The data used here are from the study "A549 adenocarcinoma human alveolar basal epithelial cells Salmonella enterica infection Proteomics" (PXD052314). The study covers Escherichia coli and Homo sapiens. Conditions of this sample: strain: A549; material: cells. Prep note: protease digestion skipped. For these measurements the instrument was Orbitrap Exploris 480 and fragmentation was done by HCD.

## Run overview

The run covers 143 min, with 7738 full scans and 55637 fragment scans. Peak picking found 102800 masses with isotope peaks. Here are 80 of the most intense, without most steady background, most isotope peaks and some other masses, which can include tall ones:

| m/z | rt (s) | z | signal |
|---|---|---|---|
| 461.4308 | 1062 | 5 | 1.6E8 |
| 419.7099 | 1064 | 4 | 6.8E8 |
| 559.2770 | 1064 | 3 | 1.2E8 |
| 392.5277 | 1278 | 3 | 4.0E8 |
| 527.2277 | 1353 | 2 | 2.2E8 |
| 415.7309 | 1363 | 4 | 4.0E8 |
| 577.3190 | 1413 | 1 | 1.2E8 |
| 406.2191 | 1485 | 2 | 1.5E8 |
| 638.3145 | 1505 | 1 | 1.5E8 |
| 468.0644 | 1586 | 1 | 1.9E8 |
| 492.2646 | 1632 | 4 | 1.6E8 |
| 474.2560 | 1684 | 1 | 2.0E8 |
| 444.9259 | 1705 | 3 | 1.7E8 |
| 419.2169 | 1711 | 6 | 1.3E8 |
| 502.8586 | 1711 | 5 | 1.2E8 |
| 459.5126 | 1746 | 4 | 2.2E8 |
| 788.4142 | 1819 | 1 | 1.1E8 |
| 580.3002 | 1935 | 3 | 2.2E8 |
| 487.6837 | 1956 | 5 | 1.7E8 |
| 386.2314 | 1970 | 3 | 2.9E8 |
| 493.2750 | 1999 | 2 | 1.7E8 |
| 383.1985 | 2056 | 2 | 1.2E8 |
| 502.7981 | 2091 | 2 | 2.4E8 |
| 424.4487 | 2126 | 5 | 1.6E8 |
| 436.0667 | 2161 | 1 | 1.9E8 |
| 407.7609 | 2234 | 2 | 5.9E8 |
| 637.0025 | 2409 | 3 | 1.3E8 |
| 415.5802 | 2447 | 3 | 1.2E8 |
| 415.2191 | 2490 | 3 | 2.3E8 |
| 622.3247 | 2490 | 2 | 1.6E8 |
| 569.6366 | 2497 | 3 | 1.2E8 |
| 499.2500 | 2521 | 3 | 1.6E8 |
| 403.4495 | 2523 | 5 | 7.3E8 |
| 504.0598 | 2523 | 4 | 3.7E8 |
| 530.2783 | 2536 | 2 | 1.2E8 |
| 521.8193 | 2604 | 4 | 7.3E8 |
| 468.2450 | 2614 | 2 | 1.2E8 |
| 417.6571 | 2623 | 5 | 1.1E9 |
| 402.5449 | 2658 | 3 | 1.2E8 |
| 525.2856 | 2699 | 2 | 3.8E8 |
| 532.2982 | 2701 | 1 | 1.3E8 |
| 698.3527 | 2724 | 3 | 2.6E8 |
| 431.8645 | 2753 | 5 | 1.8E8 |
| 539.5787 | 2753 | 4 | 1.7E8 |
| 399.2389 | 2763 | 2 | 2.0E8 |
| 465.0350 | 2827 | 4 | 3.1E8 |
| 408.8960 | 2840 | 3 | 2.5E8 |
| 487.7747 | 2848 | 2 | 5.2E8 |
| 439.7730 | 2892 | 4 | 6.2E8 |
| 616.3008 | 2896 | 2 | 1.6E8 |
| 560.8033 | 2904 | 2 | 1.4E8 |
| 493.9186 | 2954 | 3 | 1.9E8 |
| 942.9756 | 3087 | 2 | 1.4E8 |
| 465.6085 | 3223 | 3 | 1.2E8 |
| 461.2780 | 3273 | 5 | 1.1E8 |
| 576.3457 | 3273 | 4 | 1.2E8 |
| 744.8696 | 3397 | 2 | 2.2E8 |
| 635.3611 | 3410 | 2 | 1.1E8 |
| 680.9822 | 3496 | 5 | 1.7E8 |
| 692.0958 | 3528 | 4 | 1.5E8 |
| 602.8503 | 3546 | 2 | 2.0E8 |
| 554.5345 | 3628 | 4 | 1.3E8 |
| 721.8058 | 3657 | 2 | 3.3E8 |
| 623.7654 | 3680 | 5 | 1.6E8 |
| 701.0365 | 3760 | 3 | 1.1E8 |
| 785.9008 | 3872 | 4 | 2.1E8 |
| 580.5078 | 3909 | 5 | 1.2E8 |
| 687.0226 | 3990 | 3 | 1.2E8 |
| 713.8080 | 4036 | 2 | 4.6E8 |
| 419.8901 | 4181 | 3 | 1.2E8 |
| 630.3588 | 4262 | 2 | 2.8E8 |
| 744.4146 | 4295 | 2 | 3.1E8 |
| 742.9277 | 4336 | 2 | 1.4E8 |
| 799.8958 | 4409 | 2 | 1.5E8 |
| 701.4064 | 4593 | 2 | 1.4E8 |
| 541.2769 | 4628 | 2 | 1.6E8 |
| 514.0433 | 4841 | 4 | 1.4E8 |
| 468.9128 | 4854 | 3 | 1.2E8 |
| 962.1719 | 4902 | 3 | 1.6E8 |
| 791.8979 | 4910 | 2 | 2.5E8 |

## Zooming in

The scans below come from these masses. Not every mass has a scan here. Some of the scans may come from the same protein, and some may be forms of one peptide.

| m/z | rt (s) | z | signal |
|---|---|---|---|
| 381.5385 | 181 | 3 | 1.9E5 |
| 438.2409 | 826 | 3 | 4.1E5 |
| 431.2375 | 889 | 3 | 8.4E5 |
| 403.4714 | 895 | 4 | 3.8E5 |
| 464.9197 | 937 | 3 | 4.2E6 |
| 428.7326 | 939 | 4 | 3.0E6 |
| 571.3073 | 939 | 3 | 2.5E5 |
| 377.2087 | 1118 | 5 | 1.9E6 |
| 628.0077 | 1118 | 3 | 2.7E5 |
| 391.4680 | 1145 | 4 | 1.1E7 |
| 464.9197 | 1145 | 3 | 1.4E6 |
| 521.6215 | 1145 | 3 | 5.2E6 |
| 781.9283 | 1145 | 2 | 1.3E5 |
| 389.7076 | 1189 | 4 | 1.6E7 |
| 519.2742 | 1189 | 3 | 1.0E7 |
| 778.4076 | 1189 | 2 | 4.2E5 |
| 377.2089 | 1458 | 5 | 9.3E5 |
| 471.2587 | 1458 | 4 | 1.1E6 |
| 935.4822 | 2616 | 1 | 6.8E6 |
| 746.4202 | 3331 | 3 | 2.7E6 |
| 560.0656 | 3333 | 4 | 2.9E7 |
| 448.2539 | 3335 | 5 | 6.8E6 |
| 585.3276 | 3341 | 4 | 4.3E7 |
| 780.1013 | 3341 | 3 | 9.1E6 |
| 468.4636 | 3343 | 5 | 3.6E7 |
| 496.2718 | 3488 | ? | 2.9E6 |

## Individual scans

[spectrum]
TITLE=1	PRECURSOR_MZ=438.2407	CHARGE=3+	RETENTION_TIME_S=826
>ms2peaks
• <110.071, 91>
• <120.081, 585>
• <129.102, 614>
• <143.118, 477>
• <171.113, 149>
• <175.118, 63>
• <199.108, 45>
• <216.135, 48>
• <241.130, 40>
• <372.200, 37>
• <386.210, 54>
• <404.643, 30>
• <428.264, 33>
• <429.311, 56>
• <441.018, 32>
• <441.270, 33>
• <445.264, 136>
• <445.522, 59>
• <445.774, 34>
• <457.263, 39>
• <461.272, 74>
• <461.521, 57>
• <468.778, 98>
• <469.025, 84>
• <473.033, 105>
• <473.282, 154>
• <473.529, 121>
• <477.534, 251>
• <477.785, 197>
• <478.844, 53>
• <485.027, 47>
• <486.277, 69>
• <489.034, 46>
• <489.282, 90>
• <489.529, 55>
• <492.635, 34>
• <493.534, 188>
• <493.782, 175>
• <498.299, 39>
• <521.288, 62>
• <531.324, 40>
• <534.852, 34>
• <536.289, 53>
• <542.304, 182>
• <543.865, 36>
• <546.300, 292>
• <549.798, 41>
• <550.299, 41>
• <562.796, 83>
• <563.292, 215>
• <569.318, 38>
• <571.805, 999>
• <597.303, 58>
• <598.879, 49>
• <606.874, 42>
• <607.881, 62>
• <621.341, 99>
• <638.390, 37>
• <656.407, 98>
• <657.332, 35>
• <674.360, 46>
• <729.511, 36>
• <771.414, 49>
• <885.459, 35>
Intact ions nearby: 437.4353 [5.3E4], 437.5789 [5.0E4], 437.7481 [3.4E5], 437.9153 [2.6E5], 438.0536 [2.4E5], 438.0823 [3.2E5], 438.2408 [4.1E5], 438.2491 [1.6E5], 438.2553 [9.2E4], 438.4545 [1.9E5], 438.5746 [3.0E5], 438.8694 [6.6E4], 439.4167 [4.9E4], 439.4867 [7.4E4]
Annotated peaks: y5 546.300, y6 +Q 674.360, y7 +P 771.414, y7++ 386.210, y8 +N 885.459, y9++ +R 521.288, y10++ +T 571.805, y11++ +V 621.341, b2 +AV 171.113, b4 +TR 428.264, b5 +N 542.304, y6-NH3 657.332, y10-H2O++ 562.796, y10-NH3++ 563.292, a2 143.118, internal-TRN 372.200
Candidates, best first:
  AVTRNPQTARQA: near certain

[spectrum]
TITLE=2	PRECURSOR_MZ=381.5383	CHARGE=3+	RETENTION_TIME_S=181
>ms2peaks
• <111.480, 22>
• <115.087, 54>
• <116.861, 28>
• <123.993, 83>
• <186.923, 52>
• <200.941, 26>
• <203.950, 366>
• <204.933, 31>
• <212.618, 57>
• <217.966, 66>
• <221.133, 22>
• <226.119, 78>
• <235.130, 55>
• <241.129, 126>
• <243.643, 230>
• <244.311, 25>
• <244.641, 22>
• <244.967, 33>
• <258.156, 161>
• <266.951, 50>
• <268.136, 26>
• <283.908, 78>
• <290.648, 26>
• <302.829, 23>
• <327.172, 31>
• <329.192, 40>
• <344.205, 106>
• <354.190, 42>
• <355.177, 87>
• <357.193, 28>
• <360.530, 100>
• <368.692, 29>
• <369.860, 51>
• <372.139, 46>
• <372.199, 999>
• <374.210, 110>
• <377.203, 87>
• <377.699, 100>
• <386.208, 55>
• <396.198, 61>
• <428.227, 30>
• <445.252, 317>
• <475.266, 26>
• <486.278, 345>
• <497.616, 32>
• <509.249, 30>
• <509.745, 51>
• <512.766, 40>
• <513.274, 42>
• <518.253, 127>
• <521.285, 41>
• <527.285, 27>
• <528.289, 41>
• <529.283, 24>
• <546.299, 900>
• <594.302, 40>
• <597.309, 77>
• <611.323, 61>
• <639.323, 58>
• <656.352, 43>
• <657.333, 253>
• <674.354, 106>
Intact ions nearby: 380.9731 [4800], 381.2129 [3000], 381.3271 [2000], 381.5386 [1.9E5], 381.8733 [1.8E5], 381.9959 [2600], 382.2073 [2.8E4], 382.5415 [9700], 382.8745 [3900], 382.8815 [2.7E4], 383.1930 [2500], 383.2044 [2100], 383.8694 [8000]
Compared with scan 1, this peptide measures about 170.11 Da lighter. Recurring here: scan 1's y5, y6, y7++ and y9++. Moved by the same mass: that scan's b4 to 258.156 (b2 here), b5 to 372.199 (b3 here).
Annotated peaks: y3 +RQA 374.210, y4 +A 445.252, y5 +T 546.299, y6 +Q 674.354, y7++ +P 386.208, y9++ +RN 521.285, b2 +TR 258.156, b3 +N 372.199, b4++ +P 235.130, b5 +Q 597.309, b9++ 527.285, y4-NH3 428.227, y5-H2O 528.289, y6-H2O 656.352, y6-NH3 657.333, y7-H2O++ 377.203, y7-NH3++ 377.699, y9-NH3++ 512.766, b2-NH3 241.129, b3-H2O 354.190, b5-NH3++ 290.648, a3 344.205, internal-PQ 226.119, internal-TAR 329.192
Candidates, best first:
  TRNPQTARQA: near certain

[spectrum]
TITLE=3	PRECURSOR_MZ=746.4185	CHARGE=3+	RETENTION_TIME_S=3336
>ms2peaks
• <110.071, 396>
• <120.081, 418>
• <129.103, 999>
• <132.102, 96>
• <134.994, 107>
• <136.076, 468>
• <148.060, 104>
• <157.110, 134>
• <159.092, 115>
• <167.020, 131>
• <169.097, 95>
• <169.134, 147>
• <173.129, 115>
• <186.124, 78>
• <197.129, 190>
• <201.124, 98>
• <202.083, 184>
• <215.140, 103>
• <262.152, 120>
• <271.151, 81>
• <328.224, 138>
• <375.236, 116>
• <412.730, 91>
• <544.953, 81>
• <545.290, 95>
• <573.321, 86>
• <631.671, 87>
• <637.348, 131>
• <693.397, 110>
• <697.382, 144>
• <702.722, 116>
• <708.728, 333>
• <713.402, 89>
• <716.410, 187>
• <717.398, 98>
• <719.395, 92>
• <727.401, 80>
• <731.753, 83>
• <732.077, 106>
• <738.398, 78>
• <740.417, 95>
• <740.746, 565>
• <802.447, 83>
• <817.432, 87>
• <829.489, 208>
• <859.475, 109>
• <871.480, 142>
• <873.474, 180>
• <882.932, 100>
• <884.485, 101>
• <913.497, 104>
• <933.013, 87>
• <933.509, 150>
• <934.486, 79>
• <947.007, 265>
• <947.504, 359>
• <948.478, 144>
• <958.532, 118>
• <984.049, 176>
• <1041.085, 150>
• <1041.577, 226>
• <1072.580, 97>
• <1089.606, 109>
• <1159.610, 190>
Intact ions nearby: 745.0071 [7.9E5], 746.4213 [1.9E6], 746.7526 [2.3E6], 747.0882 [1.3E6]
Annotated peaks: y1 +L 132.102, y3 +PV 328.224, y17++ 984.049, y18++ +N 1041.085, b2 +RN 271.151, b7++ 412.730, b11++ 637.348, b8-H2O 934.486, b15-NH3++ 873.474, b16-NH3++ 947.007, p-H2O+++ 740.417, p-NH3+++ 740.746, H immonium 110.071, F immonium 120.081, Y immonium 136.076, b16-NH3++ 13C 947.504, y18++ 13C 1041.577
Candidates, best first:
  RNPQTARQAHLYRGIFPVL: very likely

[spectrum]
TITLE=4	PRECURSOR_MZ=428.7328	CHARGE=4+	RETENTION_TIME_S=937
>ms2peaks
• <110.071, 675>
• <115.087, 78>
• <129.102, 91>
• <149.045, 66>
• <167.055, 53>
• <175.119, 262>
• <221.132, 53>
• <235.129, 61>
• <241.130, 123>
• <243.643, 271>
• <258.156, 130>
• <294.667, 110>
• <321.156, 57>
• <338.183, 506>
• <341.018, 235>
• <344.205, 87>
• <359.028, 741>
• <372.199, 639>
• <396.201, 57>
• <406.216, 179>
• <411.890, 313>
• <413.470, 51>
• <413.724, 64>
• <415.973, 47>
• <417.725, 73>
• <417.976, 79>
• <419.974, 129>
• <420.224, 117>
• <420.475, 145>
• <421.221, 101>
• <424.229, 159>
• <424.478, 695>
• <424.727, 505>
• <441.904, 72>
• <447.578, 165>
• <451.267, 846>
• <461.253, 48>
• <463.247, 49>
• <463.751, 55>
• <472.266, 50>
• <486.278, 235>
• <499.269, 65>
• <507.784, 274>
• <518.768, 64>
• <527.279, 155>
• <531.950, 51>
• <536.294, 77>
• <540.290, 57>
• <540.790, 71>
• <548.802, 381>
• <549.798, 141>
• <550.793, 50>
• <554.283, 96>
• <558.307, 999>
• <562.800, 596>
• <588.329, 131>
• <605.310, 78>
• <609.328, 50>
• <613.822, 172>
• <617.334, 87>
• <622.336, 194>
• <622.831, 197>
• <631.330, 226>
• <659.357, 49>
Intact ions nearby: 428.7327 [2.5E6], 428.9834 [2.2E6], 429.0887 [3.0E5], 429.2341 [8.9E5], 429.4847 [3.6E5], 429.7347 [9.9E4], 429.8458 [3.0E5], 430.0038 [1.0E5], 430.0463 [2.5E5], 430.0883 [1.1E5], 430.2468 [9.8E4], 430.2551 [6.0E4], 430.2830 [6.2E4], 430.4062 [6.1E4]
Compared with scan 2, the neutral mass is about 569.31 Da heavier. Recurring here: that scan's b2, b3, b4++ and b9++.
Annotated peaks: y1 +R 175.119, y2 +Y 338.183, y3 +L 451.267, y4 +H 588.329, y4++ 294.667, y5 +A 659.357, y7++ +RQ 472.266, y8++ +A 507.784, y9++ +T 558.307, y10++ +Q 622.336, y11+++ +P 447.578, b2 +TR 258.156, b3 +N 372.199, b4++ +P 235.129, b8++ 463.247, b9++ +Q 527.279, b10++ +A 562.800, b11++ +H 631.330, b11+++ 421.221, y2-NH3 321.156, y7-NH3++ 463.751, y8-NH3++ 499.269, y9-NH3++ 549.798, y10-NH3++ 613.822, b2-NH3 241.130, b9-NH3++ 518.768, b10-NH3++ 554.283, a3 344.205, p-H2O++++ 424.229, p-NH3++++ 424.478, H immonium 110.071, p-NH3++++ 13C 424.727
Candidates, best first:
  TRNPQTARQAHLYR: near certain

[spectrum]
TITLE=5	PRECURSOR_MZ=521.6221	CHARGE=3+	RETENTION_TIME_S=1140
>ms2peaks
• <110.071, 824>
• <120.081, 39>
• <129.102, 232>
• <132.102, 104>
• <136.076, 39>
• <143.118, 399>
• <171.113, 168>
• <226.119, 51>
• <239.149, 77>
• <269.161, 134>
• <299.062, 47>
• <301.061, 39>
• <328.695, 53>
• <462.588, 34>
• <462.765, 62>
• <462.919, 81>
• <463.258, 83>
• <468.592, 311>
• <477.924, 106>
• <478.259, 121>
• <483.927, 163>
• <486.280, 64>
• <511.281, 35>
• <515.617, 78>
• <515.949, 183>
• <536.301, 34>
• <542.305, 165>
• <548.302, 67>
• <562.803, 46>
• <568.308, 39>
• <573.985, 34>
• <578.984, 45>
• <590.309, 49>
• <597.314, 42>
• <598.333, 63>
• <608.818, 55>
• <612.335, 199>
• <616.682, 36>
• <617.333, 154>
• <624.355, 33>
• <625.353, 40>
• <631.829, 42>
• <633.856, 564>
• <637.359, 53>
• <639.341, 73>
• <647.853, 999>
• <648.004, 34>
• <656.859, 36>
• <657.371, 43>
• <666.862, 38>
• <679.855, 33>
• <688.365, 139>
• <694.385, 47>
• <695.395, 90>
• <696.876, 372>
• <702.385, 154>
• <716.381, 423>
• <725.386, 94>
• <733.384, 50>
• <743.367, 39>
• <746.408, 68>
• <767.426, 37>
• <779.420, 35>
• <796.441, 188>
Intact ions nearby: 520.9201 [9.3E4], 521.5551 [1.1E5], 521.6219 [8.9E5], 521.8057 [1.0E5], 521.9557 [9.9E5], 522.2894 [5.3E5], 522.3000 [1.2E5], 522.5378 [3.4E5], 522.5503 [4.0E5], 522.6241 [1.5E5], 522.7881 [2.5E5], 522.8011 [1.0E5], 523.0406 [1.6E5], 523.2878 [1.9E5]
Against scan 1, this peptide measures about 250.14 Da heavier. Shared peaks include scan 1's b2 and b5. Shifted by that mass, divided by the ion's charge: that scan's y5 to 796.441 (y7 here), y7++ to 511.281 (y9++ here), y10++ to 696.876 (y12++ here), y11++ to 746.408 (y13++ here).
Annotated peaks: y1 +L 132.102, y2 +H 269.161, y5 +RQA 624.355, y6 +A 695.395, y7 +T 796.441, y9++ +PQ 511.281, y10++ +N 568.308, y12++ +TR 696.876, y13++ +V 746.408, b2 +AV 171.113, b5 +TRN 542.305, b10++ 548.302, b11++ +Q 612.335, b12++ +A 647.853, b13++ +H 716.381, y4-NH3++ 226.119, y7-NH3 779.420, y12-NH3++ 688.365, b12-NH3++ 639.341, a2 143.118, p-H2O+++ 515.617, p-NH3+++ 515.949, H immonium 110.071
Candidates, best first:
  AVTRNPQTARQAHL: near certain

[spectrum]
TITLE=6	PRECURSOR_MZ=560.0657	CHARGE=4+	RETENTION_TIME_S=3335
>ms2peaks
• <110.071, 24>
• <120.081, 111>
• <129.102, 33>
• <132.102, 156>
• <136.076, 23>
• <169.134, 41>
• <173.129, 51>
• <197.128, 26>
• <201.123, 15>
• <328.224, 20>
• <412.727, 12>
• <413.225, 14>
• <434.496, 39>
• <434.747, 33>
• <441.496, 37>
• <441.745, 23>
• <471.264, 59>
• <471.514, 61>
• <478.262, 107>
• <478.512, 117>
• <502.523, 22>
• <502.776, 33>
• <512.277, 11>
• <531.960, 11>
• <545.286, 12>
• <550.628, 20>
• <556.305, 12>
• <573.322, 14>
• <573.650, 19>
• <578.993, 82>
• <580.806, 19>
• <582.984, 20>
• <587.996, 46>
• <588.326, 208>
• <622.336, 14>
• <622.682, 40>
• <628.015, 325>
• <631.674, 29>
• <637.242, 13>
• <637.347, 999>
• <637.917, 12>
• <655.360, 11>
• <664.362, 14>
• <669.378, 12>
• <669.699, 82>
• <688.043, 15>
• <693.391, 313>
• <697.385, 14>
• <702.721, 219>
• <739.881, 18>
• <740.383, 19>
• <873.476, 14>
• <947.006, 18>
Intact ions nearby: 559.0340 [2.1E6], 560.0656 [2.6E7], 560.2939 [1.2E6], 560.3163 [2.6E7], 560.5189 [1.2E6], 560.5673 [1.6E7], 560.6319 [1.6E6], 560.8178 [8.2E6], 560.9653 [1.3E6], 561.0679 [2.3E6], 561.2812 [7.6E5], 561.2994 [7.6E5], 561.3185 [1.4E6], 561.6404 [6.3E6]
Same neutral mass as scan 3, at another charge and at about the same time. Recurring here: that scan's b7++, b11++, y1 and y3.
Annotated peaks: y1 +L 132.102, y3 +PV 328.224, b7++ 412.727, b9++ +QA 512.277, b10++ +H 580.806, b11++ +L 637.347, b14+++ +YRG 550.628, b15+++ +I 588.326, b17+++ +FP 669.699, b18+++ +V 702.721, b15-NH3++ 873.476, b16-NH3++ 947.006, internal-PV-CO 169.134, internal-PV 197.128, H immonium 110.071, F immonium 120.081, Y immonium 136.076
Candidates, best first:
  RNPQTARQAHLYRGIFPVL: near certain

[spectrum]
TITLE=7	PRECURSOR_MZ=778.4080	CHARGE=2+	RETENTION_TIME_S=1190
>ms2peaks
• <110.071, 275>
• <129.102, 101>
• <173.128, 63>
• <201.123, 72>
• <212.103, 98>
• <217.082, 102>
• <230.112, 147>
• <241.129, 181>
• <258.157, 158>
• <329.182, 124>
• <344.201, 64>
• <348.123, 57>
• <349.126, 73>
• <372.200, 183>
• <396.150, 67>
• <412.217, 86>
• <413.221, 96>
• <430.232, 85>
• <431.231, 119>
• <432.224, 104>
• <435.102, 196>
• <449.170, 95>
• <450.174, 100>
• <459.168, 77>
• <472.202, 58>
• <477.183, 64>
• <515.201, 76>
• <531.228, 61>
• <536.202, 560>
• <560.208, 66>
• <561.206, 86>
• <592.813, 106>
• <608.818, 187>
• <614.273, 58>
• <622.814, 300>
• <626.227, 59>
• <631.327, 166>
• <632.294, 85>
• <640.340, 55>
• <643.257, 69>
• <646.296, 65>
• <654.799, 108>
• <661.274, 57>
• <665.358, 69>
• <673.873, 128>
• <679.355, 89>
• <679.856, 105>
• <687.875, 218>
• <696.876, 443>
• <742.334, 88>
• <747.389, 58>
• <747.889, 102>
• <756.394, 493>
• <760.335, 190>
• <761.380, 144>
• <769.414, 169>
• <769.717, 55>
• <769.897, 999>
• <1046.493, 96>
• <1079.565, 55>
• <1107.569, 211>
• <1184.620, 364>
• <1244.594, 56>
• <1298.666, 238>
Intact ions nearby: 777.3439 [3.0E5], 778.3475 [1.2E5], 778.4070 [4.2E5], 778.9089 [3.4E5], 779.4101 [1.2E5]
Relative to scan 4, this peptide measures about 156.10 Da lighter. Recurring here: scan 4's b2 and b3. Moved by the same mass: that scan's y4 to 432.224 (y3 here).
Annotated peaks: y3 +HLY 432.224, y5 +QA 631.327, y10 1184.620, y10++ 592.813, y11 +N 1298.666, b2 +TR 258.157, b3 +N 372.200, b12++ 687.875, b2-NH3 241.129, b10-NH3 1107.569, b11-NH3++ 622.814, b12-NH3++ 679.355, a3 344.201, p-H2O++ 769.414, p-NH3++ 769.897, internal-NP 212.103, H immonium 110.071, b12-NH3++ 13C 679.856
Candidates, best first:
  TRNPQTARQAHLY: very likely

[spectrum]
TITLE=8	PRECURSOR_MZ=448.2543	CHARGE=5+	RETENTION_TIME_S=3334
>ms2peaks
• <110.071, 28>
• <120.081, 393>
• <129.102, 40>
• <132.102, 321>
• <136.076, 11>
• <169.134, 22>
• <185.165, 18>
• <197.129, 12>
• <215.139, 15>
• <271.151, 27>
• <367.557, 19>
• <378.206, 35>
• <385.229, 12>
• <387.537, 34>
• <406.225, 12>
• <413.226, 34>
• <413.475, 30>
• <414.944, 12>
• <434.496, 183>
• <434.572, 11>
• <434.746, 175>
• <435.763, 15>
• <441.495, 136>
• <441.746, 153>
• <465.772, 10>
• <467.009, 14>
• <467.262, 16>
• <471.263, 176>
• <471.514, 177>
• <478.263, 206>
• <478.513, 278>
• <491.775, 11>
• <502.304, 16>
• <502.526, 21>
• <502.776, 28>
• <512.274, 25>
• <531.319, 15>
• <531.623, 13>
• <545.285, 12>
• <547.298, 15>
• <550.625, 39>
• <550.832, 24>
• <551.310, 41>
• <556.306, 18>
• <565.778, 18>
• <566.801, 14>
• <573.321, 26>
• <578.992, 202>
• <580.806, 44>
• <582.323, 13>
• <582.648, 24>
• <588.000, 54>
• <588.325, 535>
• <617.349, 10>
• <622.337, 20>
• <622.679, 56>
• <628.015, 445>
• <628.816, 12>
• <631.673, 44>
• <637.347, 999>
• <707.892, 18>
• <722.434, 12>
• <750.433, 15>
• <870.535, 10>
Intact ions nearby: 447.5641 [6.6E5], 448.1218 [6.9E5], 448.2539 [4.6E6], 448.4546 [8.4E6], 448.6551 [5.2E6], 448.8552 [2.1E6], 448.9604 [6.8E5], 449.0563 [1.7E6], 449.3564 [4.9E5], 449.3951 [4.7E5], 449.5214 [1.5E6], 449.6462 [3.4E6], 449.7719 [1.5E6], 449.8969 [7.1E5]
Same neutral mass as scan 6, at another charge and at about the same time. The peaks in common include scan 6's b9++, b10++, b11++, b14+++, b15+++ and y1.
Annotated peaks: y1 +L 132.102, b2 +RN 271.151, b9++ 512.274, b10++ +H 580.806, b10+++ 387.537, b11++ +L 637.347, b13+++ +YR 531.623, b14+++ +G 550.625, b15+++ +I 588.325, internal-PV-CO 169.134, internal-PV 197.129, H immonium 110.071, F immonium 120.081, Y immonium 136.076
Candidates, best first:
  RNPQTARQAHLYRGIFPVL: very likely

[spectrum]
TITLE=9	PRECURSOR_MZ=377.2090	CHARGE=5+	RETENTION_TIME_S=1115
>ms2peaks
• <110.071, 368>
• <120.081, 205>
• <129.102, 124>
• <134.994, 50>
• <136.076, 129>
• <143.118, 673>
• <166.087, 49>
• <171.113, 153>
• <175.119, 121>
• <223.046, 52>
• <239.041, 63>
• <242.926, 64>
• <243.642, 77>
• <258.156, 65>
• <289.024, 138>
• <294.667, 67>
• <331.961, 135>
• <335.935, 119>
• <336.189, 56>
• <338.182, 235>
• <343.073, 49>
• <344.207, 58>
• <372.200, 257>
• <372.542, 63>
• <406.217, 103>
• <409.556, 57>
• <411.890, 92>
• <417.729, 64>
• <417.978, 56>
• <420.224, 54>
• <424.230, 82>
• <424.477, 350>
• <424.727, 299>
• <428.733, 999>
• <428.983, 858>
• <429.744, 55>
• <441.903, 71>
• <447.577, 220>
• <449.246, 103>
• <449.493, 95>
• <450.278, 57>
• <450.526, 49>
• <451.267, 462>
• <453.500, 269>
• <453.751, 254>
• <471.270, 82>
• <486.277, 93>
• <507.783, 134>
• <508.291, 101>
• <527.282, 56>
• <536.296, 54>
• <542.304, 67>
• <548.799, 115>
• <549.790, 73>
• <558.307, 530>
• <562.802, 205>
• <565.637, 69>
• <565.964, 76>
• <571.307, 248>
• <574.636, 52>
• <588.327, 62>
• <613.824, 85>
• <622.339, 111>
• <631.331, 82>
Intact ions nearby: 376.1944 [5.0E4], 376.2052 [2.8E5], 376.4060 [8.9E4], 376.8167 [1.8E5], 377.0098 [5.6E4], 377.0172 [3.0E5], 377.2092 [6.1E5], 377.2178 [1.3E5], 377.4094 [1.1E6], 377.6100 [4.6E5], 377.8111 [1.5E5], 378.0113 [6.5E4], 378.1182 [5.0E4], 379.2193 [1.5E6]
Relative to scan 4, this peptide measures about 170.11 Da heavier. Recurring here: that scan's y2, y3, y4, y4++, y8++, y9++, y10++ and y11+++. Moved by the same mass: that scan's b3 to 542.304 (b5 here).
Annotated peaks: y1 +R 175.119, y2 +Y 338.182, y3 +L 451.267, y4 +H 588.327, y4++ 294.667, y8++ 507.783, y9++ +T 558.307, y9+++ 372.542, y10++ +Q 622.339, y11+++ +P 447.577, y14+++ +TRN 571.307, b2 +AV 171.113, b5 +TRN 542.304, y9-NH3++ 549.790, y10-NH3++ 613.824, a2 143.118, internal-TRN 372.200, internal-VTRN 471.270, H immonium 110.071, Y immonium 136.076
Candidates, best first:
  AVTRNPQTARQAHLYR: near certain

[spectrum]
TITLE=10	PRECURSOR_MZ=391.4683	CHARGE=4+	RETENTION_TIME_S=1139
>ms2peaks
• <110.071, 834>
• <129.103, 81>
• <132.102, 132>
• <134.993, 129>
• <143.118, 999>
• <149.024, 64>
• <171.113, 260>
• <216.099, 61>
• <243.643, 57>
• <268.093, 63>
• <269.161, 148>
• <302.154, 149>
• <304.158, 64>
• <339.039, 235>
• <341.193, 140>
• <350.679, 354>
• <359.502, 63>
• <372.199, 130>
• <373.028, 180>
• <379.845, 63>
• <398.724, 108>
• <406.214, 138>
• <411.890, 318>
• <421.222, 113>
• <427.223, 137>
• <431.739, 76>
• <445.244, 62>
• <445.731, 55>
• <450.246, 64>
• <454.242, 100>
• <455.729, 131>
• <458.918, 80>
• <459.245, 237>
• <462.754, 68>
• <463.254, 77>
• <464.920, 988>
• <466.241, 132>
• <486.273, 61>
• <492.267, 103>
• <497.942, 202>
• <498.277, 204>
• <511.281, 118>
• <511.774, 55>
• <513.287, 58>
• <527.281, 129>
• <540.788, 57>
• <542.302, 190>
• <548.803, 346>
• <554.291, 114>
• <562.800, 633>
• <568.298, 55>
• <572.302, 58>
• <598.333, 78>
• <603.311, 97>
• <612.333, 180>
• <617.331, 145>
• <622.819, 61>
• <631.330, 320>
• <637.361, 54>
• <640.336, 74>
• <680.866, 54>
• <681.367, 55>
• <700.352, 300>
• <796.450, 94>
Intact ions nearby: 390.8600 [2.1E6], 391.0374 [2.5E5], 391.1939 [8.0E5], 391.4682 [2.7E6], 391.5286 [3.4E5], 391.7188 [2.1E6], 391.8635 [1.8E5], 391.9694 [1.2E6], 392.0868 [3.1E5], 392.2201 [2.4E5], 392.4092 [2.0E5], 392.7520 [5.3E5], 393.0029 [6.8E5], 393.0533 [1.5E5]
Same neutral mass as scan 5, at another charge and at about the same time. The peaks in common include that scan's b2, b5, b11++, y1, y2, y7, y9++ and y10++.
Annotated peaks: y1 +L 132.102, y2 +H 269.161, y7 796.450, y7++ 398.724, y8++ +Q 462.754, y9++ +P 511.281, y9+++ 341.193, y10++ +N 568.298, y12+++ +TR 464.920, y13+++ +V 497.942, b2 +AV 171.113, b5 +TRN 542.302, b11++ 612.333, y4-H2O 450.246, y8-NH3++ 454.242, a2 143.118, internal-TRN 372.199, H immonium 110.071, y8++ 13C 463.254, y13+++ 13C 498.277
Candidates, best first:
  AVTRNPQTARQAHL: near certain

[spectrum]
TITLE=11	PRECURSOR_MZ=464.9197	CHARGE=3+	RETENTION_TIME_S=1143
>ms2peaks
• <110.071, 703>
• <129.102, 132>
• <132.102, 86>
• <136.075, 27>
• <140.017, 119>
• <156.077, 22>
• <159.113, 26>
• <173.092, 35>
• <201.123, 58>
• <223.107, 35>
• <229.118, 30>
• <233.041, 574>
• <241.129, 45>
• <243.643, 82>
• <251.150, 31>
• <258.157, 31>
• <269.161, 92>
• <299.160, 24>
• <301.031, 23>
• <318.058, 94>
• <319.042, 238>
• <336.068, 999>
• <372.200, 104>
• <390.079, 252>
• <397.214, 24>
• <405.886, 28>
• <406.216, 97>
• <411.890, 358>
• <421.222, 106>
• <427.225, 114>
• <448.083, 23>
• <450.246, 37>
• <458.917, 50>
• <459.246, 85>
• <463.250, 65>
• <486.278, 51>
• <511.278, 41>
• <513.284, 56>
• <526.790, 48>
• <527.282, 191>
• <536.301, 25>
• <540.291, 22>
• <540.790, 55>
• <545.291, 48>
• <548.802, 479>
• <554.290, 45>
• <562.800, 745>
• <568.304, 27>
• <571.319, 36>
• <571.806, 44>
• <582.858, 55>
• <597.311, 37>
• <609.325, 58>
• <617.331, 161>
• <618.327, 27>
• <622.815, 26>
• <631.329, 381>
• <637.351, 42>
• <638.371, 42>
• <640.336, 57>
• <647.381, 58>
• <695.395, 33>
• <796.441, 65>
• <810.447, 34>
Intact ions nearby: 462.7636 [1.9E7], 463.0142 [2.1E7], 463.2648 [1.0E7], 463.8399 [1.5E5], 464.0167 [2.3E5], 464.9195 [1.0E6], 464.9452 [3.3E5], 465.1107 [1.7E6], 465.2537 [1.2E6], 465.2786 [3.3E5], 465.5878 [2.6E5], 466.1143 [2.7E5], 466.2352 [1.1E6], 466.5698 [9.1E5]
Relative to scan 7, the neutral mass is about 163.06 Da lighter. The peaks in common include scan 7's b2 and b3. Shifted by that mass, divided by the ion's charge: scan 7's y3 to 269.161 (y2 here), y10++ to 511.278 (y9++ here).
Annotated peaks: y1 +L 132.102, y2 +H 269.161, y6 695.395, y7 +T 796.441, y9++ +PQ 511.278, y10++ +N 568.304, b2 +TR 258.157, b3 +N 372.200, b5 +PQ 597.311, b5++ 299.160, b8++ +TAR 463.250, b9++ +Q 527.282, b10++ +A 562.800, b11++ +H 631.329, y2-H2O 251.150, y4-H2O 450.246, y11-H2O++ 637.351, b2-NH3 241.129, b10-NH3++ 554.290, b11-NH3++ 622.815, p-H2O+++ 458.917, p-NH3+++ 459.246, H immonium 110.071
Candidates, best first:
  TRNPQTARQAHL: near certain

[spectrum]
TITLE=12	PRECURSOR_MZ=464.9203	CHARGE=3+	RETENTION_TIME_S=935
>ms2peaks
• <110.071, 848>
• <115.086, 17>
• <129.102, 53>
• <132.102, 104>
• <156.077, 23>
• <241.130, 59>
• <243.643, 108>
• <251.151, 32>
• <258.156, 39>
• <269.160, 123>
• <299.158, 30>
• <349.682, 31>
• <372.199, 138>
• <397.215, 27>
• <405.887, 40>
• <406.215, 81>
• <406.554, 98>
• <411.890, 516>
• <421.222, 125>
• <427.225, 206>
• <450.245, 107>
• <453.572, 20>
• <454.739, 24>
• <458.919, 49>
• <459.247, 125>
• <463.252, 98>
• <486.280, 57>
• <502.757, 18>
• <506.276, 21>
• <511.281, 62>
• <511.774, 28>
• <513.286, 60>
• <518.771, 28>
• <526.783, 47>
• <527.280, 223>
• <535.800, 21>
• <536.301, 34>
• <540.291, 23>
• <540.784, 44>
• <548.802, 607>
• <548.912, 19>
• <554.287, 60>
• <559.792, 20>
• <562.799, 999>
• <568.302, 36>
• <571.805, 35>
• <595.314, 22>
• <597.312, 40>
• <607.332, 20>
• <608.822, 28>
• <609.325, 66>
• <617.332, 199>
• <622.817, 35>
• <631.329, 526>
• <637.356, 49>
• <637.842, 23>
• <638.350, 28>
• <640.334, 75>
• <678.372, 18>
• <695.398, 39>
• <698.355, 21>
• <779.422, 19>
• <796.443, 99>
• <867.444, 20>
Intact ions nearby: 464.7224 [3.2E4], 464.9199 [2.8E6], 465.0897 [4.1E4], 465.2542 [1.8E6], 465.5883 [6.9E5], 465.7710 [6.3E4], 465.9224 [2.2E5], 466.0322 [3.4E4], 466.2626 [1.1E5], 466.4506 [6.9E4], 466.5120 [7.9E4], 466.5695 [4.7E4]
The same precursor as scan 11, but 3 min earlier. The peaks in common include scan 11's b10++, b11++, y1, y2, y6, y7, y9++ and y10++.
Annotated peaks: y1 +L 132.102, y2 +H 269.160, y6 695.398, y7 +T 796.443, y9++ +PQ 511.281, y10++ +N 568.302, b2 +TR 258.156, b3 +N 372.199, b5 +PQ 597.312, b5++ 299.158, b6 +T 698.355, b6++ 349.682, b8++ +AR 463.252, b9++ +Q 527.280, b10++ +A 562.799, b11++ +H 631.329, y2-H2O 251.151, y4-H2O 450.245, y5-NH3 607.332, y6-NH3 678.372, y7-NH3 779.422, y10-NH3++ 559.792, y11-NH3++ 637.842, b2-NH3 241.130, b8-NH3++ 454.739, b9-NH3++ 518.771, b10-NH3++ 554.287, b11-NH3++ 622.817, p-H2O+++ 458.919, p-NH3+++ 459.247, H immonium 110.071, y11-NH3++ 13C 638.350
Candidates, best first:
  TRNPQTARQAHL: near certain

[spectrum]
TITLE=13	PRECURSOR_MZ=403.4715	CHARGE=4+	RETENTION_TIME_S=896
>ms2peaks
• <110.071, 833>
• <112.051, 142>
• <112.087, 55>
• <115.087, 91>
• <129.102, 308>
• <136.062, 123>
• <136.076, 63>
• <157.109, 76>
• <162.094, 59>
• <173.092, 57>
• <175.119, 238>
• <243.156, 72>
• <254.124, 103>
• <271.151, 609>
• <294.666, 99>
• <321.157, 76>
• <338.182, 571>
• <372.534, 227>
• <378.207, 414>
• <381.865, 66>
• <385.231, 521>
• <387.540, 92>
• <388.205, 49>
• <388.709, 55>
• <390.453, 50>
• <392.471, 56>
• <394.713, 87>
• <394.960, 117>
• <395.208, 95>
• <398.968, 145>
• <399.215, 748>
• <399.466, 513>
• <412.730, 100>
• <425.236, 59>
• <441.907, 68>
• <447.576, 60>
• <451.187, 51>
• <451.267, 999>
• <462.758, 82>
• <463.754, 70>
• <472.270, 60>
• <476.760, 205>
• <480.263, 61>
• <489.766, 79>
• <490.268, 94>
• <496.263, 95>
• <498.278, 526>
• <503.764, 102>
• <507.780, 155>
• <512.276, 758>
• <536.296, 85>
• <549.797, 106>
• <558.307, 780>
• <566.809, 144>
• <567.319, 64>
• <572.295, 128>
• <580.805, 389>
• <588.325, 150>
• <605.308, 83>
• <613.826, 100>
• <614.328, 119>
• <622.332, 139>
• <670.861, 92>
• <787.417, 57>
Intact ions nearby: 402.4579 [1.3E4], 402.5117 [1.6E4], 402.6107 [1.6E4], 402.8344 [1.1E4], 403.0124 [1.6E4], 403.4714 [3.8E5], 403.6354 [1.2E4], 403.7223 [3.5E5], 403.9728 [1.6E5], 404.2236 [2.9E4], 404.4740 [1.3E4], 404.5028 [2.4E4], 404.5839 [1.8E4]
Relative to scan 4, the neutral mass is about 101.05 Da lighter. Shared peaks include scan 4's y3, y4, y4++, y7++, y8++, y9++, y10++ and y11+++. Shifted by that mass, divided by the ion's charge: scan 4's b3 to 271.151 (b2 here), b8++ to 412.730 (b7++ here), b9++ to 476.760 (b8++ here), b10++ to 512.276 (b9++ here), b11++ to 580.805 (b10++ here).
Annotated peaks: y1 +R 175.119, y2 +Y 338.182, y3 +L 451.267, y4 +H 588.325, y4++ 294.666, y6 +QA 787.417, y7++ +R 472.270, y8++ +A 507.780, y9++ +T 558.307, y10++ +Q 622.332, y11++ +P 670.861, y11+++ 447.576, b2 +RN 271.151, b4 +PQ 496.263, b7++ +TAR 412.730, b8++ +Q 476.760, b9++ +A 512.276, b10++ +H 580.805, b10+++ 387.540, b11+++ +L 425.236, y1-H2O 157.109, y2-NH3 321.157, y7-NH3++ 463.754, y9-NH3++ 549.797, y10-NH3++ 613.826, b2-NH3 254.124, b9-NH3++ 503.764, b10-NH3++ 572.295, a2 243.156, p-H2O++++ 398.968, p-NH3++++ 399.215, internal-TA 173.092, H immonium 110.071, R-NH3 immonium 112.087, Y immonium 136.076, p-NH3++++ 13C 399.466, y10-NH3++ 13C 614.328
Candidates, best first:
  RNPQTARQAHLYR: near certain

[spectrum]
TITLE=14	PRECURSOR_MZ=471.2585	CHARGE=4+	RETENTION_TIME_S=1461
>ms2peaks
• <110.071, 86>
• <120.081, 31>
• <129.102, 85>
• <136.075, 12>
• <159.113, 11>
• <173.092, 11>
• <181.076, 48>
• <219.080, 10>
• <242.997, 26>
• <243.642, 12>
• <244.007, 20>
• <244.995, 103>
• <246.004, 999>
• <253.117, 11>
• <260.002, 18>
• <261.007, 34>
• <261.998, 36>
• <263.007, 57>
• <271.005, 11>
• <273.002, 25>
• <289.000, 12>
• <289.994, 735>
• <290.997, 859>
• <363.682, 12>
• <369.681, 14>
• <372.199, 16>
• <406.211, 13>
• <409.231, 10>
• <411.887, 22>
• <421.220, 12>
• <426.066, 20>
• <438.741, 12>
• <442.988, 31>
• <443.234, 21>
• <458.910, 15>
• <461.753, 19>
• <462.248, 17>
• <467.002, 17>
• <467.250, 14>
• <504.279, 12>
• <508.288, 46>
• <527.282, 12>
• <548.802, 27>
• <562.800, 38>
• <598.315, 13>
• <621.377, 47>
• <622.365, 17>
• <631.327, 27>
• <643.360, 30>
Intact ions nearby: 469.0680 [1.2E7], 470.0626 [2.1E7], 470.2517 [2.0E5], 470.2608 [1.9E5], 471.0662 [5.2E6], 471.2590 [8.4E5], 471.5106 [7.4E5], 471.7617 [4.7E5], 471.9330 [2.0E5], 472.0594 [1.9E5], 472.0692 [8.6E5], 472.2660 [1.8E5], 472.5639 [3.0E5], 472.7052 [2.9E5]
Against scan 4, the neutral mass is about 170.10 Da heavier. Recurring here: that scan's b3, b9++, b10++, b11++ and b11+++. Moved by the same mass, divided by the ion's charge: scan 4's y2 to 508.288 (y4 here), y3 to 621.377 (y5 here), y9++ to 643.360 (y11++ here), y11+++ to 504.279 (y13+++ here).
Annotated peaks: y4 508.288, y5 +L 621.377, y11++ 643.360, y13+++ +PQ 504.279, b3 +TRN 372.199, b9++ 527.282, b10++ +A 562.800, b11++ +H 631.327, b11+++ 421.220, y9-NH3++ 548.802, p-NH3++++ 467.002, H immonium 110.071, Y immonium 136.075, p-NH3++++ 13C 467.250
Candidates, best first:
  TRNPQTARQAHLYRGI: very likely

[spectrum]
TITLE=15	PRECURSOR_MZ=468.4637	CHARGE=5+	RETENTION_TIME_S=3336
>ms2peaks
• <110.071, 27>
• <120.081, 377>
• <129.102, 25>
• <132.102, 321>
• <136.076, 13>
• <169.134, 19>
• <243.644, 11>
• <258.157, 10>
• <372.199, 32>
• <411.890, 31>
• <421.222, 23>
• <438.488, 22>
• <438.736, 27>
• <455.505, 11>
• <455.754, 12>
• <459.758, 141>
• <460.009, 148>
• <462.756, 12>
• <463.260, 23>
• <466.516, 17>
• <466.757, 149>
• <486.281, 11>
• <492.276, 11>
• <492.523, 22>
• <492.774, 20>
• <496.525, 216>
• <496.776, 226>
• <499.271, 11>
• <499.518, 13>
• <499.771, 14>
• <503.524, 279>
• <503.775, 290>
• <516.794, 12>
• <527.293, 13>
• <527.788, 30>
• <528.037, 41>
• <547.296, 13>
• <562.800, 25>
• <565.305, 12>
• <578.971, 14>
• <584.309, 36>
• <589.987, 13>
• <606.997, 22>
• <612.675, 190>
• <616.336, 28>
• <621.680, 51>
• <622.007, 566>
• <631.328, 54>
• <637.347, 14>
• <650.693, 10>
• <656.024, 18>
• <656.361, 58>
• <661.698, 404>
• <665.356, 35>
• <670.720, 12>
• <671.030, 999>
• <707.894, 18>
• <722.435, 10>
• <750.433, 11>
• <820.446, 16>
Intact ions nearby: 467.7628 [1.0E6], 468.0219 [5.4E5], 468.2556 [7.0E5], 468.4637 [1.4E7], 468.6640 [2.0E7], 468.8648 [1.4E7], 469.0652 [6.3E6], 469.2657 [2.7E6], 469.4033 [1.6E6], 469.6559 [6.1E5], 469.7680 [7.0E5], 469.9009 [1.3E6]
Relative to scan 8, this peptide measures about 101.05 Da heavier. Shared peaks include scan 8's y1. Moved by the same mass, divided by the ion's charge: scan 8's b2 to 372.199 (b3 here), b9++ to 562.800 (b10++ here), b10++ to 631.328 (b11++ here), b10+++ to 421.222 (b11+++ here), b13+++ to 565.305 (b14+++ here).
Annotated peaks: y1 +L 132.102, b2 +TR 258.157, b3 +N 372.199, b10++ 562.800, b11++ +H 631.328, b11+++ 421.222, b14+++ +LYR 565.305, b15+++ +G 584.309, b16+++ +I 622.007, b17+++ +F 671.030, H immonium 110.071, F immonium 120.081, Y immonium 136.076
Candidates, best first:
  TRNPQTARQAHLYRGIFPVL: very likely

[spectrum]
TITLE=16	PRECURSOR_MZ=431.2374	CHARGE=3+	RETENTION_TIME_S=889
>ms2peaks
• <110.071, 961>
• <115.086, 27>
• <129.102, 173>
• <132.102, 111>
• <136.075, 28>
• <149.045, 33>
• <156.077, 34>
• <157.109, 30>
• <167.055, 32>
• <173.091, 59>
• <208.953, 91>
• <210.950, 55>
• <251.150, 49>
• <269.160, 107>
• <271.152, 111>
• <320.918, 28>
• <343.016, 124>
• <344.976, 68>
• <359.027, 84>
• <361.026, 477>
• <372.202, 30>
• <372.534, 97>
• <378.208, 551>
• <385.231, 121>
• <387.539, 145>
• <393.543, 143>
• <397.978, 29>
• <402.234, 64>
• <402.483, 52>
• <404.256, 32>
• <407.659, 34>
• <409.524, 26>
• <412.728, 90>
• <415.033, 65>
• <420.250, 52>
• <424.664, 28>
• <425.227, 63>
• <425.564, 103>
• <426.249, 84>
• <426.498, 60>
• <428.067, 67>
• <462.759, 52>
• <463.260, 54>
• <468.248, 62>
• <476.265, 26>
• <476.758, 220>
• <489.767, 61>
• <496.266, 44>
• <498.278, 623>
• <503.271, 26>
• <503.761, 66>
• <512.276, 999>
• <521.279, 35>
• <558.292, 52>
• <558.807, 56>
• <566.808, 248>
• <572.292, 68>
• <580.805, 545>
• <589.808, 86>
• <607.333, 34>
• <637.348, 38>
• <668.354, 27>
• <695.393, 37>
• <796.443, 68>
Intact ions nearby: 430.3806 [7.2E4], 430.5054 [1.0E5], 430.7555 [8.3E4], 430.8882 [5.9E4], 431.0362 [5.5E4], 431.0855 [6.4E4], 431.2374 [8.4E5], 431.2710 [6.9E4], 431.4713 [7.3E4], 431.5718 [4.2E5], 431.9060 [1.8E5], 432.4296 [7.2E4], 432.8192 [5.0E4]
Compared with scan 11, the neutral mass is about 101.05 Da lighter. Recurring here: that scan's y1, y2, y6 and y7. Shifted by that mass, divided by the ion's charge: that scan's b3 to 271.152 (b2 here), b5 to 496.266 (b4 here), b8++ to 412.728 (b7++ here), b9++ to 476.758 (b8++ here), b10++ to 512.276 (b9++ here).
Annotated peaks: y1 +L 132.102, y2 +H 269.160, y6 695.393, y7 +T 796.443, y8++ +Q 462.759, b2 +RN 271.152, b4 +PQ 496.266, b6 +TA 668.354, b7++ +R 412.728, b8++ +Q 476.758, b9++ +A 512.276, b10++ +H 580.805, y2-H2O 251.150, y5-NH3 607.333, b9-H2O++ 503.271, b9-NH3++ 503.761, b10-NH3++ 572.292, p-NH3+++ 425.564, internal-TA 173.091, H immonium 110.071, y8++ 13C 463.260
Candidates, best first:
  RNPQTARQAHL: near certain

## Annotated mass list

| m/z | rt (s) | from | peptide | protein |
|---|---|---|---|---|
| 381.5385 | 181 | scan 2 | TRNPQTARQA | PKM |
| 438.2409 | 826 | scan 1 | AVTRNPQTARQA | PKM |
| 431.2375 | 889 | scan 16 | RNPQTARQAHL | PKM |
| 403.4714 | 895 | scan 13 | RNPQTARQAHLYR | PKM |
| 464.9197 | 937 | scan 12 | TRNPQTARQAHL | PKM |
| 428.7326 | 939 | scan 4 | TRNPQTARQAHLYR | PKM |
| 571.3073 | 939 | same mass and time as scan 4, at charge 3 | TRNPQTARQAHLYR | PKM |
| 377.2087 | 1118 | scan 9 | AVTRNPQTARQAHLYR | PKM |
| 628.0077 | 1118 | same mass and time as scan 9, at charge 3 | AVTRNPQTARQAHLYR | PKM |
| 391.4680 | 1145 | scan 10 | AVTRNPQTARQAHL | PKM |
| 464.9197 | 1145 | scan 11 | TRNPQTARQAHL | PKM |
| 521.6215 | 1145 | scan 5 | AVTRNPQTARQAHL | PKM |
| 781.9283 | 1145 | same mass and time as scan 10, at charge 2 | AVTRNPQTARQAHL | PKM |
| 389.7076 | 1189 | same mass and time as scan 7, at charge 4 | TRNPQTARQAHLY | PKM |
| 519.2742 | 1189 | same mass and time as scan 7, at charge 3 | TRNPQTARQAHLY | PKM |
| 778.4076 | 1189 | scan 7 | TRNPQTARQAHLY | PKM |
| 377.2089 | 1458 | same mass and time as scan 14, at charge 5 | TRNPQTARQAHLYRGI | PKM |
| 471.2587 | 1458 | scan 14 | TRNPQTARQAHLYRGI | PKM |
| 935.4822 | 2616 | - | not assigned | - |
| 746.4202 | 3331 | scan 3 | RNPQTARQAHLYRGIFPVL | PKM |
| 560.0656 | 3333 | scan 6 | RNPQTARQAHLYRGIFPVL | PKM |
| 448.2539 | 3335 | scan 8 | RNPQTARQAHLYRGIFPVL | PKM |
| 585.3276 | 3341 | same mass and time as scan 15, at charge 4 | TRNPQTARQAHLYRGIFPVL | PKM |
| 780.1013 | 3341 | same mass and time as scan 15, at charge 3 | TRNPQTARQAHLYRGIFPVL | PKM |
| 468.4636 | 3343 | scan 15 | TRNPQTARQAHLYRGIFPVL | PKM |
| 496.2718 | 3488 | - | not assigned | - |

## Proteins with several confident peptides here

- Scans 1, 2, 3, 4, 5, 6, 7, 8, 9, 10, 11, 12, 13, 14, 15 and 16: 12 peptides of Pyruvate kinase PKM (PKM, P14618). These scans cover residues 452-473 of its 531 residues.